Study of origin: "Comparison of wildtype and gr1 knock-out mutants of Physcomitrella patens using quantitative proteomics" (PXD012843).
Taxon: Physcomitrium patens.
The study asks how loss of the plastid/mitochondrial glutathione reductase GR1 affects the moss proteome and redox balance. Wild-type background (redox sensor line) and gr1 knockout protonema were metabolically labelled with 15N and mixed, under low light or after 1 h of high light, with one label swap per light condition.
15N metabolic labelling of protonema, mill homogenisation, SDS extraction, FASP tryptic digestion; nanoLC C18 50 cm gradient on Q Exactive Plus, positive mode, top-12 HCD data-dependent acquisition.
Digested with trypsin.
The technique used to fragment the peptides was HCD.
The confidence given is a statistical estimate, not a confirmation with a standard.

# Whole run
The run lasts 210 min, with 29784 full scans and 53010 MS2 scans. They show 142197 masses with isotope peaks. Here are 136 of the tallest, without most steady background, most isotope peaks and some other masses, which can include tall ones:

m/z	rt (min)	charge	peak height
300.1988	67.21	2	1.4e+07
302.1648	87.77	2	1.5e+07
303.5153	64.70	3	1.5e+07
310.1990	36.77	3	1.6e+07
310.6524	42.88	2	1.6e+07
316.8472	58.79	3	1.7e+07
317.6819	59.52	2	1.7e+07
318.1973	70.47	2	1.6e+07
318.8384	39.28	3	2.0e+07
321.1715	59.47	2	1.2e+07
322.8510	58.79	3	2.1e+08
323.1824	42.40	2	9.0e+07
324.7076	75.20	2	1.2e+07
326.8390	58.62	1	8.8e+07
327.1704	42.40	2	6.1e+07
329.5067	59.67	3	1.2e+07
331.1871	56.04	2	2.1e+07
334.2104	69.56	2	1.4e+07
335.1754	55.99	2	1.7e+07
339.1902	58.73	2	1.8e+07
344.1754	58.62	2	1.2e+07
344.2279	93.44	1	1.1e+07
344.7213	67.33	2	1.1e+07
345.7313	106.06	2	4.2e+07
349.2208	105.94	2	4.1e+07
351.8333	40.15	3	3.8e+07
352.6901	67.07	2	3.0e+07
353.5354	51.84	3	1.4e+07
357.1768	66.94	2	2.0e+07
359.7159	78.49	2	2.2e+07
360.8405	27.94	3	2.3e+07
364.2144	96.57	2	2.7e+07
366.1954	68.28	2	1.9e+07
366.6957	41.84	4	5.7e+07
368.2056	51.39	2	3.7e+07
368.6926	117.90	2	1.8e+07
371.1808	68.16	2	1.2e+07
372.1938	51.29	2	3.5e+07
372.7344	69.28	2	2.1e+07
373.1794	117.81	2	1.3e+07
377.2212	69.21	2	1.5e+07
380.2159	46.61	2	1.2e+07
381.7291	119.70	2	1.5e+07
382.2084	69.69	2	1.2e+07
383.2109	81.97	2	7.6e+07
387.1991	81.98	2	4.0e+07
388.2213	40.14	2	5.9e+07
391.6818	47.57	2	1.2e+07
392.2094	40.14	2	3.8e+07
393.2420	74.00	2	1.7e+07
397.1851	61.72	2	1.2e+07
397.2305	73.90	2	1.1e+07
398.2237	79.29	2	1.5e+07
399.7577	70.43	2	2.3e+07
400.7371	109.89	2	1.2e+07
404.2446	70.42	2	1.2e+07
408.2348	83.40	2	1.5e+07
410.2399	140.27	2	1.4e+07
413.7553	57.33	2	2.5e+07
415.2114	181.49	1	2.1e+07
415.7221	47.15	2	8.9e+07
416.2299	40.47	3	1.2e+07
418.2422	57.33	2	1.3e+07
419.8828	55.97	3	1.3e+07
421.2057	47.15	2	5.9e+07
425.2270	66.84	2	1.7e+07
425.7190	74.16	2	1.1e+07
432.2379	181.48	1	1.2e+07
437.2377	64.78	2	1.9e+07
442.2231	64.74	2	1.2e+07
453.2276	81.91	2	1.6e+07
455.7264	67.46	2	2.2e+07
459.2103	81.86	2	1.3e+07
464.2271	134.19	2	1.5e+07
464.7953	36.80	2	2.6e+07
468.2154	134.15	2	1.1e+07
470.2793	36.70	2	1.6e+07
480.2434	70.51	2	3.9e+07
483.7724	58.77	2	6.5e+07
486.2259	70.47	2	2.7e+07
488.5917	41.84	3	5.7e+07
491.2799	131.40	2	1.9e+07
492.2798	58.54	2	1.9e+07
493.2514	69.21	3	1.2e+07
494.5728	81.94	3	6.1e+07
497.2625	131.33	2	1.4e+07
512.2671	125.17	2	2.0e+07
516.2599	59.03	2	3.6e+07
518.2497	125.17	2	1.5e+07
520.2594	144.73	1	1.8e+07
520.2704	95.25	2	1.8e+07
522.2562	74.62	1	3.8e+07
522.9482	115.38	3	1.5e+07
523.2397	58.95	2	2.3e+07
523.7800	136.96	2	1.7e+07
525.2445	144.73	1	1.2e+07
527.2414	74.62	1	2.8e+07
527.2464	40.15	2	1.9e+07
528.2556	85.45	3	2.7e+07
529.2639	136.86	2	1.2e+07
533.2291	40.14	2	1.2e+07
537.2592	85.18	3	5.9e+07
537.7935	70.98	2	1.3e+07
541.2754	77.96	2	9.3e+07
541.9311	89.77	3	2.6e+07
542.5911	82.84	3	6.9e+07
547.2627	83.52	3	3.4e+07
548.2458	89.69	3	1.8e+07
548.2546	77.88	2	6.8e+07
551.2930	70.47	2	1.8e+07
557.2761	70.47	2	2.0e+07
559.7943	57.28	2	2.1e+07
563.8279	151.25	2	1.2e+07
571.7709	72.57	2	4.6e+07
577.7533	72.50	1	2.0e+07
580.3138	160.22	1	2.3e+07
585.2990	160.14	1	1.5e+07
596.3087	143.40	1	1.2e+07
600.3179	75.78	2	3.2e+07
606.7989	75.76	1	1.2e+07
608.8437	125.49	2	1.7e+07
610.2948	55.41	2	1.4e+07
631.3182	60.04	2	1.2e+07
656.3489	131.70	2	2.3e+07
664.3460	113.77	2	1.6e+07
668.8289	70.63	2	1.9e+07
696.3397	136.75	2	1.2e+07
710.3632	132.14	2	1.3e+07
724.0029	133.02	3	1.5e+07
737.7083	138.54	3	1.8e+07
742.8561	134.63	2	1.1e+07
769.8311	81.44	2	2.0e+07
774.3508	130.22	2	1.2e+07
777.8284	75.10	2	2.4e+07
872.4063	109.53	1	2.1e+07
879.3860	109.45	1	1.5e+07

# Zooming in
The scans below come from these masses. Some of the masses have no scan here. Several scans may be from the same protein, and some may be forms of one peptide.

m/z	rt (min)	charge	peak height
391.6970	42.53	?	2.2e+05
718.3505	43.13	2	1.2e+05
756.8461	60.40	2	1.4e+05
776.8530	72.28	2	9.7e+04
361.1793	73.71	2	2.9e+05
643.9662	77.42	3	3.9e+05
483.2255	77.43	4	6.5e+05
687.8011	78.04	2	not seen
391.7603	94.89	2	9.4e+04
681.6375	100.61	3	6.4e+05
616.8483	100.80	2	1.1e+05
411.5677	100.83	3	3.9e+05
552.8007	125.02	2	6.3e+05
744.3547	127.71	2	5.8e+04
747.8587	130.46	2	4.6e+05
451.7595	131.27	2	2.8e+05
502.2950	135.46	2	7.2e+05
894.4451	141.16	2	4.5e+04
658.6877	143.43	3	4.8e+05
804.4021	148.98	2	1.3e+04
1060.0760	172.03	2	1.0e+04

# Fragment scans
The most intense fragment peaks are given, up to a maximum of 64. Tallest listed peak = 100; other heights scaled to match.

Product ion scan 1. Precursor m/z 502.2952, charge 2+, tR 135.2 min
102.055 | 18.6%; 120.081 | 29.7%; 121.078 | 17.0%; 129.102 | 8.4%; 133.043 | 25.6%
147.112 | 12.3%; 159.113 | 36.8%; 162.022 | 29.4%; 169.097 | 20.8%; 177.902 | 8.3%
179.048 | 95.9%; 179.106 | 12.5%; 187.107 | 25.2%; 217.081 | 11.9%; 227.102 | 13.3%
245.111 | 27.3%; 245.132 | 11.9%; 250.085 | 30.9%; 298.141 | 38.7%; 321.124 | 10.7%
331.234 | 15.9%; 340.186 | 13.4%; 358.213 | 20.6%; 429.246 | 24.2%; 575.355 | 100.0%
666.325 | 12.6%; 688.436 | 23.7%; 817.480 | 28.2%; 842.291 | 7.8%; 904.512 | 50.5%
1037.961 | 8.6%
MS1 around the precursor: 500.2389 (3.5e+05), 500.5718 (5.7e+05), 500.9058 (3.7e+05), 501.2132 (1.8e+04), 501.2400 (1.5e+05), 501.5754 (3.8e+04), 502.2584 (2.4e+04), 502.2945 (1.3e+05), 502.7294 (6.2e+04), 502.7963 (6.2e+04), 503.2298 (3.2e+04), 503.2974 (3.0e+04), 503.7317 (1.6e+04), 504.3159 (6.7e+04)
Identified fragments:
147.11 → y1
331.23 → y3
575.36 → y5
688.44 → y6
817.48 → y7
904.51 → y8
187.11 → b2
129.10 → y1-H2O
169.10 → b2-H2O
298.14 → b3-H2O
159.11 → a2
217.08 → int SE
340.19 → int EIP
358.21 → int IPF
429.25 → int PFLA
102.06 → immonium E
120.08 → immonium F
Interpretation: VSEIPFLAK, 99%

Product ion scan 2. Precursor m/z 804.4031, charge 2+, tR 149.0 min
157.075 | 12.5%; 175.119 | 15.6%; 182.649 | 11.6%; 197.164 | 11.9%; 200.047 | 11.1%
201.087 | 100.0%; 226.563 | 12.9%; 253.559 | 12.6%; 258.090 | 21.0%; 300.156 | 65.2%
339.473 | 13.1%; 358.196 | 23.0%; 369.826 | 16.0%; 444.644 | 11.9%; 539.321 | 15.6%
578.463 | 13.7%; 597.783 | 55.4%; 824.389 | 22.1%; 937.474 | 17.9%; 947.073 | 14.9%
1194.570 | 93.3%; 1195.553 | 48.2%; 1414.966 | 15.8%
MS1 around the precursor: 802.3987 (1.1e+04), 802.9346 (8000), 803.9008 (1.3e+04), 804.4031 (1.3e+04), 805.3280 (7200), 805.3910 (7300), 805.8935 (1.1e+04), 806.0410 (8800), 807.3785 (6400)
Identified fragments:
175.12 → y1
824.39 → y8
937.47 → y9
597.78 → y11++
201.09 → b2
300.16 → b3
258.09 → int PC[Carbamidomethyl]
Interpretation: AEVLPC[Carbamidomethyl]LGSSDFGVR with an M+1 precursor, 90%

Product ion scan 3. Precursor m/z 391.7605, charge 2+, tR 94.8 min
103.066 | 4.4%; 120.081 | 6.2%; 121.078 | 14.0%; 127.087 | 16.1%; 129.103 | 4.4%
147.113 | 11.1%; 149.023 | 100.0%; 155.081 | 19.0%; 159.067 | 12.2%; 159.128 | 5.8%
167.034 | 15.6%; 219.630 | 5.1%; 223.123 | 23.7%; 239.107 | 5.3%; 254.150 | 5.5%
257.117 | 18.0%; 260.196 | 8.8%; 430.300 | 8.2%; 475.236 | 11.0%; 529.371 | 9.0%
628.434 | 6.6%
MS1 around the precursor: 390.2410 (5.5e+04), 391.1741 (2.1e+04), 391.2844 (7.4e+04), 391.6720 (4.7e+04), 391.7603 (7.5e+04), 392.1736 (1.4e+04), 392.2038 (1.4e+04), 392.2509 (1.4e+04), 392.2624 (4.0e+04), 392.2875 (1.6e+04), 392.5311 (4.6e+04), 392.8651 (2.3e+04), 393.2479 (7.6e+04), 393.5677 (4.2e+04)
Identified fragments:
147.11 → y1
260.20 → y2
430.30 → y4
529.37 → y5
628.43 → y6
155.08 → b2
254.15 → b3
129.10 → y1-H2O
127.09 → a2
Interpretation: GPVVGILK, 99%

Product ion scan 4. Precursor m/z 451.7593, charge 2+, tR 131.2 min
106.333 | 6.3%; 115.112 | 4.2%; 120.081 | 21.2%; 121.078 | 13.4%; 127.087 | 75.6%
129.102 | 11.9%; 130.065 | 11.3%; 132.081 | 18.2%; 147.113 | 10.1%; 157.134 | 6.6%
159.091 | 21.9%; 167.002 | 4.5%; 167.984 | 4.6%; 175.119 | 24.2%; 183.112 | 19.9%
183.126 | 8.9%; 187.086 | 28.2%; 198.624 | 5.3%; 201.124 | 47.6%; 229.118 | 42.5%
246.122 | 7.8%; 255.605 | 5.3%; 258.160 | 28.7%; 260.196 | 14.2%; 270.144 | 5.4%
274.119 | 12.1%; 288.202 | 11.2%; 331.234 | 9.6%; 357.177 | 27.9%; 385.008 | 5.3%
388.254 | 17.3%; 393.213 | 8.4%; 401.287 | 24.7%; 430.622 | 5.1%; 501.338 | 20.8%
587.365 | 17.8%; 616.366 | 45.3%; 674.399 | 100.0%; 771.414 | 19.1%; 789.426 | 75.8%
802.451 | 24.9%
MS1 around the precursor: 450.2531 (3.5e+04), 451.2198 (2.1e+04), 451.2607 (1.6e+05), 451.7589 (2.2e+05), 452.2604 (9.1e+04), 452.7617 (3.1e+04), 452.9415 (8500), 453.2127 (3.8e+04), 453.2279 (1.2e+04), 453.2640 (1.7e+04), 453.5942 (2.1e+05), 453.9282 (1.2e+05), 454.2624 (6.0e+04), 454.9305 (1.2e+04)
Identified fragments:
175.12 → y1
288.20 → y2
401.29 → y3
587.37 → y4
674.40 → y5
789.43 → y6
229.12 → b2
771.41 → y6-H2O
201.12 → a2
246.12 → int SW-CO
274.12 → int SW
159.09 → immonium W
Interpretation: IDSWLLR, 99%

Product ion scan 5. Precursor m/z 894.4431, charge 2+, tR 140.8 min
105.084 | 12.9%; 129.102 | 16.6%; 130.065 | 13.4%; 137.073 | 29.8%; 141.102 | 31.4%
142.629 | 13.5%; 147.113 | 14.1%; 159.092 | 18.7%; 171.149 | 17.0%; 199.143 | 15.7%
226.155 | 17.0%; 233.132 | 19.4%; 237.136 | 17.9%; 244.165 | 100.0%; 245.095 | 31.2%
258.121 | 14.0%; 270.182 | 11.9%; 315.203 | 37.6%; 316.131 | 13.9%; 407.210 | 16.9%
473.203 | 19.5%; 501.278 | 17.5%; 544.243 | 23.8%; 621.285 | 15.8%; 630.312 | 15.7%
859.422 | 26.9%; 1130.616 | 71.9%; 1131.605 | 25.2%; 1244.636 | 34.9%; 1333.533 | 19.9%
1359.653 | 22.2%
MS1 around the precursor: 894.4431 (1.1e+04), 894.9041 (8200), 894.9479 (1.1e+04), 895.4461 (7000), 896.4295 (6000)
Identified fragments:
147.11 → y1
244.17 → y2
315.20 → y3
501.28 → y4
1130.62 → y10
1244.64 → y11
1359.65 → y12
316.13 → b3
544.24 → b5
129.10 → y1-H2O
226.16 → y2-H2O
141.10 → a2
245.10 → int PM[Oxidation]
258.12 → int WA
473.20 → int PM[Oxidation]ID
159.09 → immonium W
Interpretation: APM[Oxidation]IDNPAYQGIWAPK, 99%

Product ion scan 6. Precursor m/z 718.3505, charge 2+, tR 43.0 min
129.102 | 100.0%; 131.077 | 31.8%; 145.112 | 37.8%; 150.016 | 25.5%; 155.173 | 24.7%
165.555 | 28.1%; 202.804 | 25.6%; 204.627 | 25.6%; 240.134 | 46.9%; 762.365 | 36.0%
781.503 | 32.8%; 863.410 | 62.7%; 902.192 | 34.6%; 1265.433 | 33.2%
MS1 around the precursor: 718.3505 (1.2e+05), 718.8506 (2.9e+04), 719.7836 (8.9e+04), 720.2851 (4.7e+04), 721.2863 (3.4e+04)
Identified fragments:
762.37 → y8
863.41 → y9
129.10 → y1-H2O
240.13 → b2-H2O
Interpretation: KEDTVTADDVSGAK, 60%

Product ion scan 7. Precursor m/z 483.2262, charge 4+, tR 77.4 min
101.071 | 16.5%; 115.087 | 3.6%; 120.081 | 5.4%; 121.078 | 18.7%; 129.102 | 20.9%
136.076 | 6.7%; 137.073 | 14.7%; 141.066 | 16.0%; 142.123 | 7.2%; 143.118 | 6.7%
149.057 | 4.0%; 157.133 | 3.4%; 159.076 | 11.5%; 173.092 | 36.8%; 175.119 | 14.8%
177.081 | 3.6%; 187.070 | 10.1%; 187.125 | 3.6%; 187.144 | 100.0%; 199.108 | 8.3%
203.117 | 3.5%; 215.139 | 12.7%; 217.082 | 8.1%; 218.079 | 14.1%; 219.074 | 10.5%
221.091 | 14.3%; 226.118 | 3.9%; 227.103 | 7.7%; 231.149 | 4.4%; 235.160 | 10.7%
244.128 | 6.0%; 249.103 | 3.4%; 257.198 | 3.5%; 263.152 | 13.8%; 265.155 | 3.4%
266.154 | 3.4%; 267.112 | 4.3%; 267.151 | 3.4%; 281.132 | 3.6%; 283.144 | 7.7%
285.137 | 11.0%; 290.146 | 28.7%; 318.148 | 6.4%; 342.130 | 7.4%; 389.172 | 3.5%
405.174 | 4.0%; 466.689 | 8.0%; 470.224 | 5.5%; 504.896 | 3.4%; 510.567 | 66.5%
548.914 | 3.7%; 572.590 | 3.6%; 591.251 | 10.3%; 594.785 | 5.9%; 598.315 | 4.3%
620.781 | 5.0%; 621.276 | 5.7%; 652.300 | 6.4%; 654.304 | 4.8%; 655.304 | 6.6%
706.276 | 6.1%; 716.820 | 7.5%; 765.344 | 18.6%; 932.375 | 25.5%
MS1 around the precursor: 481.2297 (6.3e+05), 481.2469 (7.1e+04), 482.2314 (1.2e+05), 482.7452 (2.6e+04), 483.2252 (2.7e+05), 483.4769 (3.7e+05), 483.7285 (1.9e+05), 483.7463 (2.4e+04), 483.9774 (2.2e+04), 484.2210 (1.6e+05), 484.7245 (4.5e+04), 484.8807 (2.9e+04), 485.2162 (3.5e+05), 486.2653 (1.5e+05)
Identified fragments:
175.12 → y1
290.15 → y2
405.17 → y3
591.25 → y4
706.28 → y5
932.38 → y7
466.69 → y7++
594.79 → y9++
652.30 → y10++
716.82 → y11++
765.34 → y12++
510.57 → y12+++
548.91 → y13+++
572.59 → y14+++
215.14 → b2
187.14 → a2
159.08 → int AD-CO
187.07 → int AD
199.11 → int PE-CO
227.10 → int PE
244.13 → int DK
257.20 → int KK
342.13 → int DPE
470.22 → int PEDK
598.32 → int PEDKK
Interpretation: TIADPEDKKPEDWDDR, 99%

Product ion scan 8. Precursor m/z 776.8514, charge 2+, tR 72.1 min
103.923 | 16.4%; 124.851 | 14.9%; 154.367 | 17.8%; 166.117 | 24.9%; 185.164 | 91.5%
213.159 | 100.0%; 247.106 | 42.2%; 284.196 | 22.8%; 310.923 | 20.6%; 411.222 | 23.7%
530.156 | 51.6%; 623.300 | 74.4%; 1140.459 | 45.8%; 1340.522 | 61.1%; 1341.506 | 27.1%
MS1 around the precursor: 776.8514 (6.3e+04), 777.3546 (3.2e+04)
Identified fragments:
411.22 → y3
623.30 → y5
1140.46 → y9
213.16 → b2
284.20 → b3
185.16 → a2
Interpretation: VLAEDC[Carbamidomethyl]NQPDYTK, 90%

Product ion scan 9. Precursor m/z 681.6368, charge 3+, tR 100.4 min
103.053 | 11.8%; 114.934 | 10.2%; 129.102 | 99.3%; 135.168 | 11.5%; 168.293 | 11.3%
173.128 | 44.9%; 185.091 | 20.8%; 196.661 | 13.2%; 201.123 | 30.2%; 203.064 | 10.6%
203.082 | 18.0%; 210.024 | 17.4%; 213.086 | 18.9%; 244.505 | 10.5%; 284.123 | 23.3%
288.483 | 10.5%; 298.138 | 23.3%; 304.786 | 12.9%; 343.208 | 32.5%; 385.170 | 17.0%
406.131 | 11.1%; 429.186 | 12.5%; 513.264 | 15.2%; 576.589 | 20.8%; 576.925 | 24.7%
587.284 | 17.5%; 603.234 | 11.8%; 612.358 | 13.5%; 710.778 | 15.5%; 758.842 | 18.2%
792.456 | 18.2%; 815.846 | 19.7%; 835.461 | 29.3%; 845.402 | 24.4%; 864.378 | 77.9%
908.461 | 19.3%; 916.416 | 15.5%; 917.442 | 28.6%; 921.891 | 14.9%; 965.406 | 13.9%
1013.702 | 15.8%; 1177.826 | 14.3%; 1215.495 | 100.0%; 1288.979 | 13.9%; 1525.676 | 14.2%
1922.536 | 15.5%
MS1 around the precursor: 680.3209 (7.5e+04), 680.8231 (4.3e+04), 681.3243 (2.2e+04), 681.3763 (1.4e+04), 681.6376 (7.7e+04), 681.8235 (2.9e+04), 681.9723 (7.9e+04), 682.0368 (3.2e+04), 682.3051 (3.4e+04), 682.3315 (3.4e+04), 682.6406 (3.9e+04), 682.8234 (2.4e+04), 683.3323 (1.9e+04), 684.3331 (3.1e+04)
Identified fragments:
343.21 → y3
1215.50 → y10
815.85 → y14++
864.38 → y15++
576.59 → y15+++
921.89 → y16++
965.41 → y17++
201.12 → b2
298.14 → b3-H2O
173.13 → a2
284.12 → int PDA
385.17 → int PDAT
513.26 → int PDATK
576.93 → y15+++ M+1
Interpretation: ISDPDATKPDDWDEDAPR, 90%

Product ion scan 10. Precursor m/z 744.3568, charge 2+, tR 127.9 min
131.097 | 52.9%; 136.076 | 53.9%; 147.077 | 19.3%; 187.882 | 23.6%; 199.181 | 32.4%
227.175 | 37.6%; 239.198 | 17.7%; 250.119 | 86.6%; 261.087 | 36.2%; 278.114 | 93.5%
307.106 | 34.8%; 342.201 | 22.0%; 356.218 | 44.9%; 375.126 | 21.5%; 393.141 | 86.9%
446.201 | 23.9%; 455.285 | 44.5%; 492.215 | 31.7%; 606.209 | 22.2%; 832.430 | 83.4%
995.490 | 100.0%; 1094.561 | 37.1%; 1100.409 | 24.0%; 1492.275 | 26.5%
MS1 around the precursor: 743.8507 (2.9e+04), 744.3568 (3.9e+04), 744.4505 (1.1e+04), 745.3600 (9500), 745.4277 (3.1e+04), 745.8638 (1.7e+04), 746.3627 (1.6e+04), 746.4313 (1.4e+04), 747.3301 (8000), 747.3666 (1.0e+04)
Identified fragments:
832.43 → y8
995.49 → y9
1094.56 → y10
278.11 → b2
393.14 → b3
492.22 → b4
261.09 → b2-NH3
375.13 → b3-H2O
250.12 → a2
136.08 → immonium Y
Interpretation: NYDVYSPPSAAFR with an M+1 precursor, 90%

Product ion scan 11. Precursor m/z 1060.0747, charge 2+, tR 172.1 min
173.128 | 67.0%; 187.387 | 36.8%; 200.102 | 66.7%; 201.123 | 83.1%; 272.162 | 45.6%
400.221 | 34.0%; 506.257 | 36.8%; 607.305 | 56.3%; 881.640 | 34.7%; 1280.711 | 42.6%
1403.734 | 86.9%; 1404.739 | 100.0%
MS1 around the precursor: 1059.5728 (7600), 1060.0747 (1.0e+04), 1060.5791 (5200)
Identified fragments:
506.26 → y4
607.31 → y5
1403.73 → y13
201.12 → b2
272.16 → b3
400.22 → b4
173.13 → a2
200.10 → int AQ
1404.74 → y13 M+1
Interpretation: SIAQITTPDGSTILITPFDK with an M+1 precursor, 90%

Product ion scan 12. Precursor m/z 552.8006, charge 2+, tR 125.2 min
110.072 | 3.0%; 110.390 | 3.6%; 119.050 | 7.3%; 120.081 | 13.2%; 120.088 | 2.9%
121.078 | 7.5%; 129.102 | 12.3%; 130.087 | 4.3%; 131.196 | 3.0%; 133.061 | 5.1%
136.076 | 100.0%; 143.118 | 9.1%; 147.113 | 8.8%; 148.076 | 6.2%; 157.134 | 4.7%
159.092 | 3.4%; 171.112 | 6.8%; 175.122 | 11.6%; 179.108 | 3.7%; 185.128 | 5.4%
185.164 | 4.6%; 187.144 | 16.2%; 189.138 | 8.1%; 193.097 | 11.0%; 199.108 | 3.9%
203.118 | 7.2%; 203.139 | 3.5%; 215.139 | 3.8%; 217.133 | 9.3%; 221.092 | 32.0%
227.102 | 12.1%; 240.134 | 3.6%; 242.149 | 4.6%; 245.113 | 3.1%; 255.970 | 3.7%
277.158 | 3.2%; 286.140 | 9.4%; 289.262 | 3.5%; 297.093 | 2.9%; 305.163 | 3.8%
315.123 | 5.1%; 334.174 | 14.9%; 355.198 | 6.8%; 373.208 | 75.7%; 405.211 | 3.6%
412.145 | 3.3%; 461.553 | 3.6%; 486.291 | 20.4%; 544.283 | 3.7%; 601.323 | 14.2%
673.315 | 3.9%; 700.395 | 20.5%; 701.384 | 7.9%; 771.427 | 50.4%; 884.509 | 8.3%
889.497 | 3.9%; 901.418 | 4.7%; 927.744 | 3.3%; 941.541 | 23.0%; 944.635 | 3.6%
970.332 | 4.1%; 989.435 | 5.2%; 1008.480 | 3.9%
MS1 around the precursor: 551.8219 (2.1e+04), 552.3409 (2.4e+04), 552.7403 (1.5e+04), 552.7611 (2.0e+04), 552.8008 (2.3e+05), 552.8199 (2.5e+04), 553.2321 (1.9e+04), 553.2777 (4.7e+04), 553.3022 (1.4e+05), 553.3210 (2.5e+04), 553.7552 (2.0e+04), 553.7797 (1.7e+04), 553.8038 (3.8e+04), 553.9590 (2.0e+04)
Identified fragments:
147.11 → y1
373.21 → y3
486.29 → y4
601.32 → y5
700.40 → y6
771.43 → y7
884.51 → y8
941.54 → y9
221.09 → b2
334.17 → b3
405.21 → b4
129.10 → y1-H2O
130.09 → y1-NH3
355.20 → y3-H2O
193.10 → a2
544.28 → precursor-NH3++
143.12 → int GI-CO
157.13 → int IA-CO
171.11 → int GI
185.13 → int IA
199.11 → int PE-CO
227.10 → int PE
242.15 → int GIA
286.14 → int AVD
136.08 → immonium Y
Interpretation: YGIAVDLPEK, 99%

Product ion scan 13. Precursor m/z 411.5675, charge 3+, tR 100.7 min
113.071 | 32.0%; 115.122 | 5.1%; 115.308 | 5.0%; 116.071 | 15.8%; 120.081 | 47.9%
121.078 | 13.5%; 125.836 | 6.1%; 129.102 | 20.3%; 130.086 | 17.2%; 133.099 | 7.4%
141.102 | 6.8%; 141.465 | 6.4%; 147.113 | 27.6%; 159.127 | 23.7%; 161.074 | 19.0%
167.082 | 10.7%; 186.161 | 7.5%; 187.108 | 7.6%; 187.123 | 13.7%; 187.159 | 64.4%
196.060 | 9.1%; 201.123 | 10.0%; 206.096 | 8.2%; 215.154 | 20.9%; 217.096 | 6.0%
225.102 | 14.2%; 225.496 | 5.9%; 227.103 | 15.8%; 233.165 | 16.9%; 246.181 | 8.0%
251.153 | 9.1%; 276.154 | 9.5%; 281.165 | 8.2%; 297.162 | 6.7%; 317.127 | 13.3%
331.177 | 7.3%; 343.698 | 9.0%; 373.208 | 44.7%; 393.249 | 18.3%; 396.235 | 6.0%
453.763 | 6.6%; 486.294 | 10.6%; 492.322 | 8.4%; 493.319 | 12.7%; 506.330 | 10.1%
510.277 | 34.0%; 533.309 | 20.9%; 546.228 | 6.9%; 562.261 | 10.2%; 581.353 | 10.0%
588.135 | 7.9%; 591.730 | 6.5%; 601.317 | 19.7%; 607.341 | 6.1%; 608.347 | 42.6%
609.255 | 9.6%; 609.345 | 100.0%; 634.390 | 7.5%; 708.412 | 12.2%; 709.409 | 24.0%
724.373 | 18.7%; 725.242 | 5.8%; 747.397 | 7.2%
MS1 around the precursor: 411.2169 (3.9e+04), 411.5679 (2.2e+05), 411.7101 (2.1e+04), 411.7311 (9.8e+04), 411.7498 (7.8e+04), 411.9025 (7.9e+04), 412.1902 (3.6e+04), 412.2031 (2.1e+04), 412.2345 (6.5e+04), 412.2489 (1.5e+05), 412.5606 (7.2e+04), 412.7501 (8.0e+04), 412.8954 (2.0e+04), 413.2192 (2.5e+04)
Compared with scan 12, the neutral mass is about 128.09 Da heavier. Recurring here: scan 12's y1, y3, y4 and y5. Moved by the same mass: that scan's b4 to 533.31 (b5 here).
Identified fragments:
147.11 → y1
276.15 → y2
373.21 → y3
187.11 → y3++
486.29 → y4
601.32 → y5
533.31 → b5
747.40 → b7
129.10 → y1-H2O
130.09 → y1-NH3
331.18 → b3-H2O
Interpretation: KYGIAVDLPEK, 99%

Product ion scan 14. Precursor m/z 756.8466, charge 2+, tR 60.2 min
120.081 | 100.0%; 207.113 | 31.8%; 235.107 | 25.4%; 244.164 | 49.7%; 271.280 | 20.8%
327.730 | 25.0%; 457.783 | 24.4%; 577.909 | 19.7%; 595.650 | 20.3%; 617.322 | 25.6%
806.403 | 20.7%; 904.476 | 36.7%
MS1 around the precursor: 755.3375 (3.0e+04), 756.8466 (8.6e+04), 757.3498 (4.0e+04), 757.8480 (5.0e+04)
Identified fragments:
244.16 → y2
617.32 → y6
904.48 → y9
235.11 → b2
207.11 → a2
120.08 → immonium F
Interpretation: FSDDGSTSVSGTQPK, 90%

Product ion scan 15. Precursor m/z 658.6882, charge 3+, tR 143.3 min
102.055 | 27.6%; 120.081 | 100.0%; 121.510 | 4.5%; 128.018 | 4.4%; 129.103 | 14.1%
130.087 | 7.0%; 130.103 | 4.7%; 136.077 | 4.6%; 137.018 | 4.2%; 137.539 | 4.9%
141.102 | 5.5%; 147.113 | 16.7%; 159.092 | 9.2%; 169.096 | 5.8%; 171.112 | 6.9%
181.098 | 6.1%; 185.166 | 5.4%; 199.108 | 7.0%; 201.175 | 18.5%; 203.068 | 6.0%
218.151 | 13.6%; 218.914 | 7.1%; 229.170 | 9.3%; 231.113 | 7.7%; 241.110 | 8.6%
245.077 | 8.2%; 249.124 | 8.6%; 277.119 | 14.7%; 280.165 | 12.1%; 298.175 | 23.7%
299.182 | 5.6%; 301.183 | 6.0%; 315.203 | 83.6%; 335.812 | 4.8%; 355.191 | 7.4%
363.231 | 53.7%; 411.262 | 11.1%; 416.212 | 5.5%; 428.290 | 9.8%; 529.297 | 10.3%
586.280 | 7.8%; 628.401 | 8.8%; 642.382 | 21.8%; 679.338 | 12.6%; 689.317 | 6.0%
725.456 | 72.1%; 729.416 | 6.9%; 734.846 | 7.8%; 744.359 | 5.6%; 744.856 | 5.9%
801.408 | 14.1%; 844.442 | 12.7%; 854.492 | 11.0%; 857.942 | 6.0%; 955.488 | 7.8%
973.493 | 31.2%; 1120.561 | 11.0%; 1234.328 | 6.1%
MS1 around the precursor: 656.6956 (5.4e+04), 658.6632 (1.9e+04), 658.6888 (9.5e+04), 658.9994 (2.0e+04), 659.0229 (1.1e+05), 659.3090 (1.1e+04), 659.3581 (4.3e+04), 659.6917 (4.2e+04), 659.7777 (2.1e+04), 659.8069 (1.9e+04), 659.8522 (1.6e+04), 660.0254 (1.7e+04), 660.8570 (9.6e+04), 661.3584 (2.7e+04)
Identified fragments:
147.11 → y1
218.15 → y2
315.20 → y3
428.29 → y4
628.40 → y6
725.46 → y7
363.23 → y7++
854.49 → y8
301.18 → b3
416.21 → b4
529.30 → b5
642.38 → b6
729.42 → b7
844.44 → b8
973.49 → b9
1120.56 → b10
129.10 → y1-H2O
130.09 → y1-NH3
298.18 → y3-NH3
411.26 → y4-NH3
955.49 → b9-H2O
141.10 → int PA-CO
169.10 → int PA
171.11 → int PT-CO
181.10 → int PT-H2O
199.11 → int PT
203.07 → int SD
245.08 → int DE
249.12 → int EF-CO
277.12 → int EF
102.06 → immonium E
120.08 → immonium F
Interpretation: KTADLLSDEFEPTVIPAK, 99%

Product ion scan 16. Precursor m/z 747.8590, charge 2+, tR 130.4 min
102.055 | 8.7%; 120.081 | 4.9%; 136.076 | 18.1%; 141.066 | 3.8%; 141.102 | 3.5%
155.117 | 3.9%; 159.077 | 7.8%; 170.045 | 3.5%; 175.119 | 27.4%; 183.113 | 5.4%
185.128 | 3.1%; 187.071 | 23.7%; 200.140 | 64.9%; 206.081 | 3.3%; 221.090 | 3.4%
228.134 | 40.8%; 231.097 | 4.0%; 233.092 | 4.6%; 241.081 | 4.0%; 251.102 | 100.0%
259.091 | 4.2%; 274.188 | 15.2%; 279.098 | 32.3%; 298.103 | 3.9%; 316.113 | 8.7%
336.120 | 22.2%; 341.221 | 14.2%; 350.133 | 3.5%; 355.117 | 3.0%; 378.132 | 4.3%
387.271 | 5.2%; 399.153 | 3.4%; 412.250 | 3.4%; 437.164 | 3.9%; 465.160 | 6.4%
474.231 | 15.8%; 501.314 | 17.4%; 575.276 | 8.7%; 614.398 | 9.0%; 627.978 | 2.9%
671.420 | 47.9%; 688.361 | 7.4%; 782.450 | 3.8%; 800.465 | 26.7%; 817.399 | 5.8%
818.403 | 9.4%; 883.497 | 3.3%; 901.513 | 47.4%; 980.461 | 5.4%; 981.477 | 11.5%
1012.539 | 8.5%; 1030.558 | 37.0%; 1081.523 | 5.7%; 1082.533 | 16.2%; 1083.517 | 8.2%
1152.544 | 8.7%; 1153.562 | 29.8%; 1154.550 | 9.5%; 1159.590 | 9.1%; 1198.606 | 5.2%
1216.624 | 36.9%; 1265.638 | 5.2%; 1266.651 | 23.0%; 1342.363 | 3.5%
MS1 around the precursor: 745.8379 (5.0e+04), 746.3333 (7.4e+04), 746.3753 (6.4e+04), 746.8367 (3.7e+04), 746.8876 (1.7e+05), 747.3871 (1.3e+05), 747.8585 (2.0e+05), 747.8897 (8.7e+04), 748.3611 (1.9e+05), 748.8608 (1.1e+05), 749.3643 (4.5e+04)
Identified fragments:
175.12 → y1
274.19 → y2
387.27 → y3
501.31 → y4
614.40 → y5
671.42 → y6
800.47 → y7
901.51 → y8
1030.56 → y9
1159.59 → y10
1216.62 → y11
279.10 → b2
336.12 → b3
465.16 → b4
782.45 → y7-H2O
883.50 → y8-H2O
1012.54 → y9-H2O
1198.61 → y11-H2O
251.10 → a2
437.16 → a4
159.08 → int GE-CO
187.07 → int GE
221.09 → int YG
231.10 → int ET
241.08 → int EE-H2O
259.09 → int EE
298.10 → int GEE-H2O
316.11 → int GEE
350.13 → int YGE
102.06 → immonium E
136.08 → immonium Y
Interpretation: DYGEETEGLNIVR, 99%
Probably co-isolated: NIIATYELTPSDR, 2+, precursor 746.89. Ions: b2 228.13, b3 341.22, y4 474.23, y5 575.28, y6 688.36, y7 817.40, y9 1081.52, y11 1265.64

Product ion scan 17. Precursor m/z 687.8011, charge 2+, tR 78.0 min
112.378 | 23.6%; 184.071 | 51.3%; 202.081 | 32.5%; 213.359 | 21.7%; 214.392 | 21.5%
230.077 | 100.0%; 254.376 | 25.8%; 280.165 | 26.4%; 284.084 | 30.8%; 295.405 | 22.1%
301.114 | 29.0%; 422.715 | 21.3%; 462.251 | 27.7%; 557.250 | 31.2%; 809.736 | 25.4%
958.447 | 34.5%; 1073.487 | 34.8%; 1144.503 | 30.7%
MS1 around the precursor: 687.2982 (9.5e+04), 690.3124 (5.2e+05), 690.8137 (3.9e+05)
Identified fragments:
462.25 → y4
958.45 → y8
1073.49 → y9
1144.50 → y10
230.08 → b2
301.11 → b3
284.08 → b3-NH3
202.08 → a2
Interpretation: NDADTTMYSVEK with an M+1 precursor, 85%

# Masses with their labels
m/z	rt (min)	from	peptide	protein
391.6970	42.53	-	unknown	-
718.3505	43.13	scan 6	KEDTVTADDVSGAK (uncertain)	Calnexin (A0A2K1KUN5), if the peptide is right
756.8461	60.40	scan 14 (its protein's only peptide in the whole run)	FSDDGSTSVSGTQPK	Nucleosome assembly protein family (A0A7I4BJT6) (rests on one peptide)
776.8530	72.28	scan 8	VLAEDC[Carbamidomethyl]NQPDYTK	40S ribosomal protein S12 (A0A2K1J2L2)
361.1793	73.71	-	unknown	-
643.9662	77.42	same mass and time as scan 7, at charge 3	TIADPEDKKPEDWDDR	Calnexin (A0A2K1KUN5)
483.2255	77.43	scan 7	TIADPEDKKPEDWDDR	Calnexin (A0A2K1KUN5)
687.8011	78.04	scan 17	NDADTTMYSVEK with an M+1 precursor	Uncharacterized protein (A0A7I4FJL9)
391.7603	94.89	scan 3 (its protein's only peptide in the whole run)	GPVVGILK	Uncharacterized protein (A0A2K1IM73) (rests on one peptide)
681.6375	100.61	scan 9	ISDPDATKPDDWDEDAPR	Calnexin (A0A2K1KUN5)
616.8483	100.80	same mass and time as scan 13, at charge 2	KYGIAVDLPEK	Calnexin (A0A2K1KUN5)
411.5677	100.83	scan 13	KYGIAVDLPEK	Calnexin (A0A2K1KUN5)
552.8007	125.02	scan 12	YGIAVDLPEK	Calnexin (A0A2K1KUN5)
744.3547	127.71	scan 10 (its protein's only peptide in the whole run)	NYDVYSPPSAAFR with an M+1 precursor	L-ascorbate oxidase (A0A2K1KTP9) (rests on one peptide)
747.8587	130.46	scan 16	DYGEETEGLNIVR	a variant or close relative of 40S ribosomal protein S12 (A0A2K1J2L2)
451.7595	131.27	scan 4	IDSWLLR	Palmitoyl-protein thioesterase 1 (A0A2K1K715)
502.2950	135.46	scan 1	VSEIPFLAK	Calnexin (A0A2K1KUN5)
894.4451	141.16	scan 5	APM[Oxidation]IDNPAYQGIWAPK	Calnexin (A0A2K1KUN5)
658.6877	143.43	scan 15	KTADLLSDEFEPTVIPAK	Calnexin (A0A2K1KUN5)
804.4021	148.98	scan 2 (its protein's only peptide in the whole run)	AEVLPC[Carbamidomethyl]LGSSDFGVR with an M+1 precursor	Transportin-1 (A0A7I4CZ63) (rests on one peptide)
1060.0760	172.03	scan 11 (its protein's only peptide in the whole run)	SIAQITTPDGSTILITPFDK with an M+1 precursor	Ribosome-recycling factor, chloroplastic (A9T8Y4) (rests on one peptide)

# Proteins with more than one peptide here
- Scans 1, 5, 7, 9, 12, 13 and 15: 7 peptides of Calnexin (LOC112279926, A0A2K1KUN5). These scans cover residues 78-88, 205-238, 241-258, 333-348 and 443-451 of its 549 residues. Scan 6 may belong here too.
- Scans 8 and 16: 2 peptides of 40S ribosomal protein S12 (LOC112294061, A0A2K1J2L2) or of its close relatives.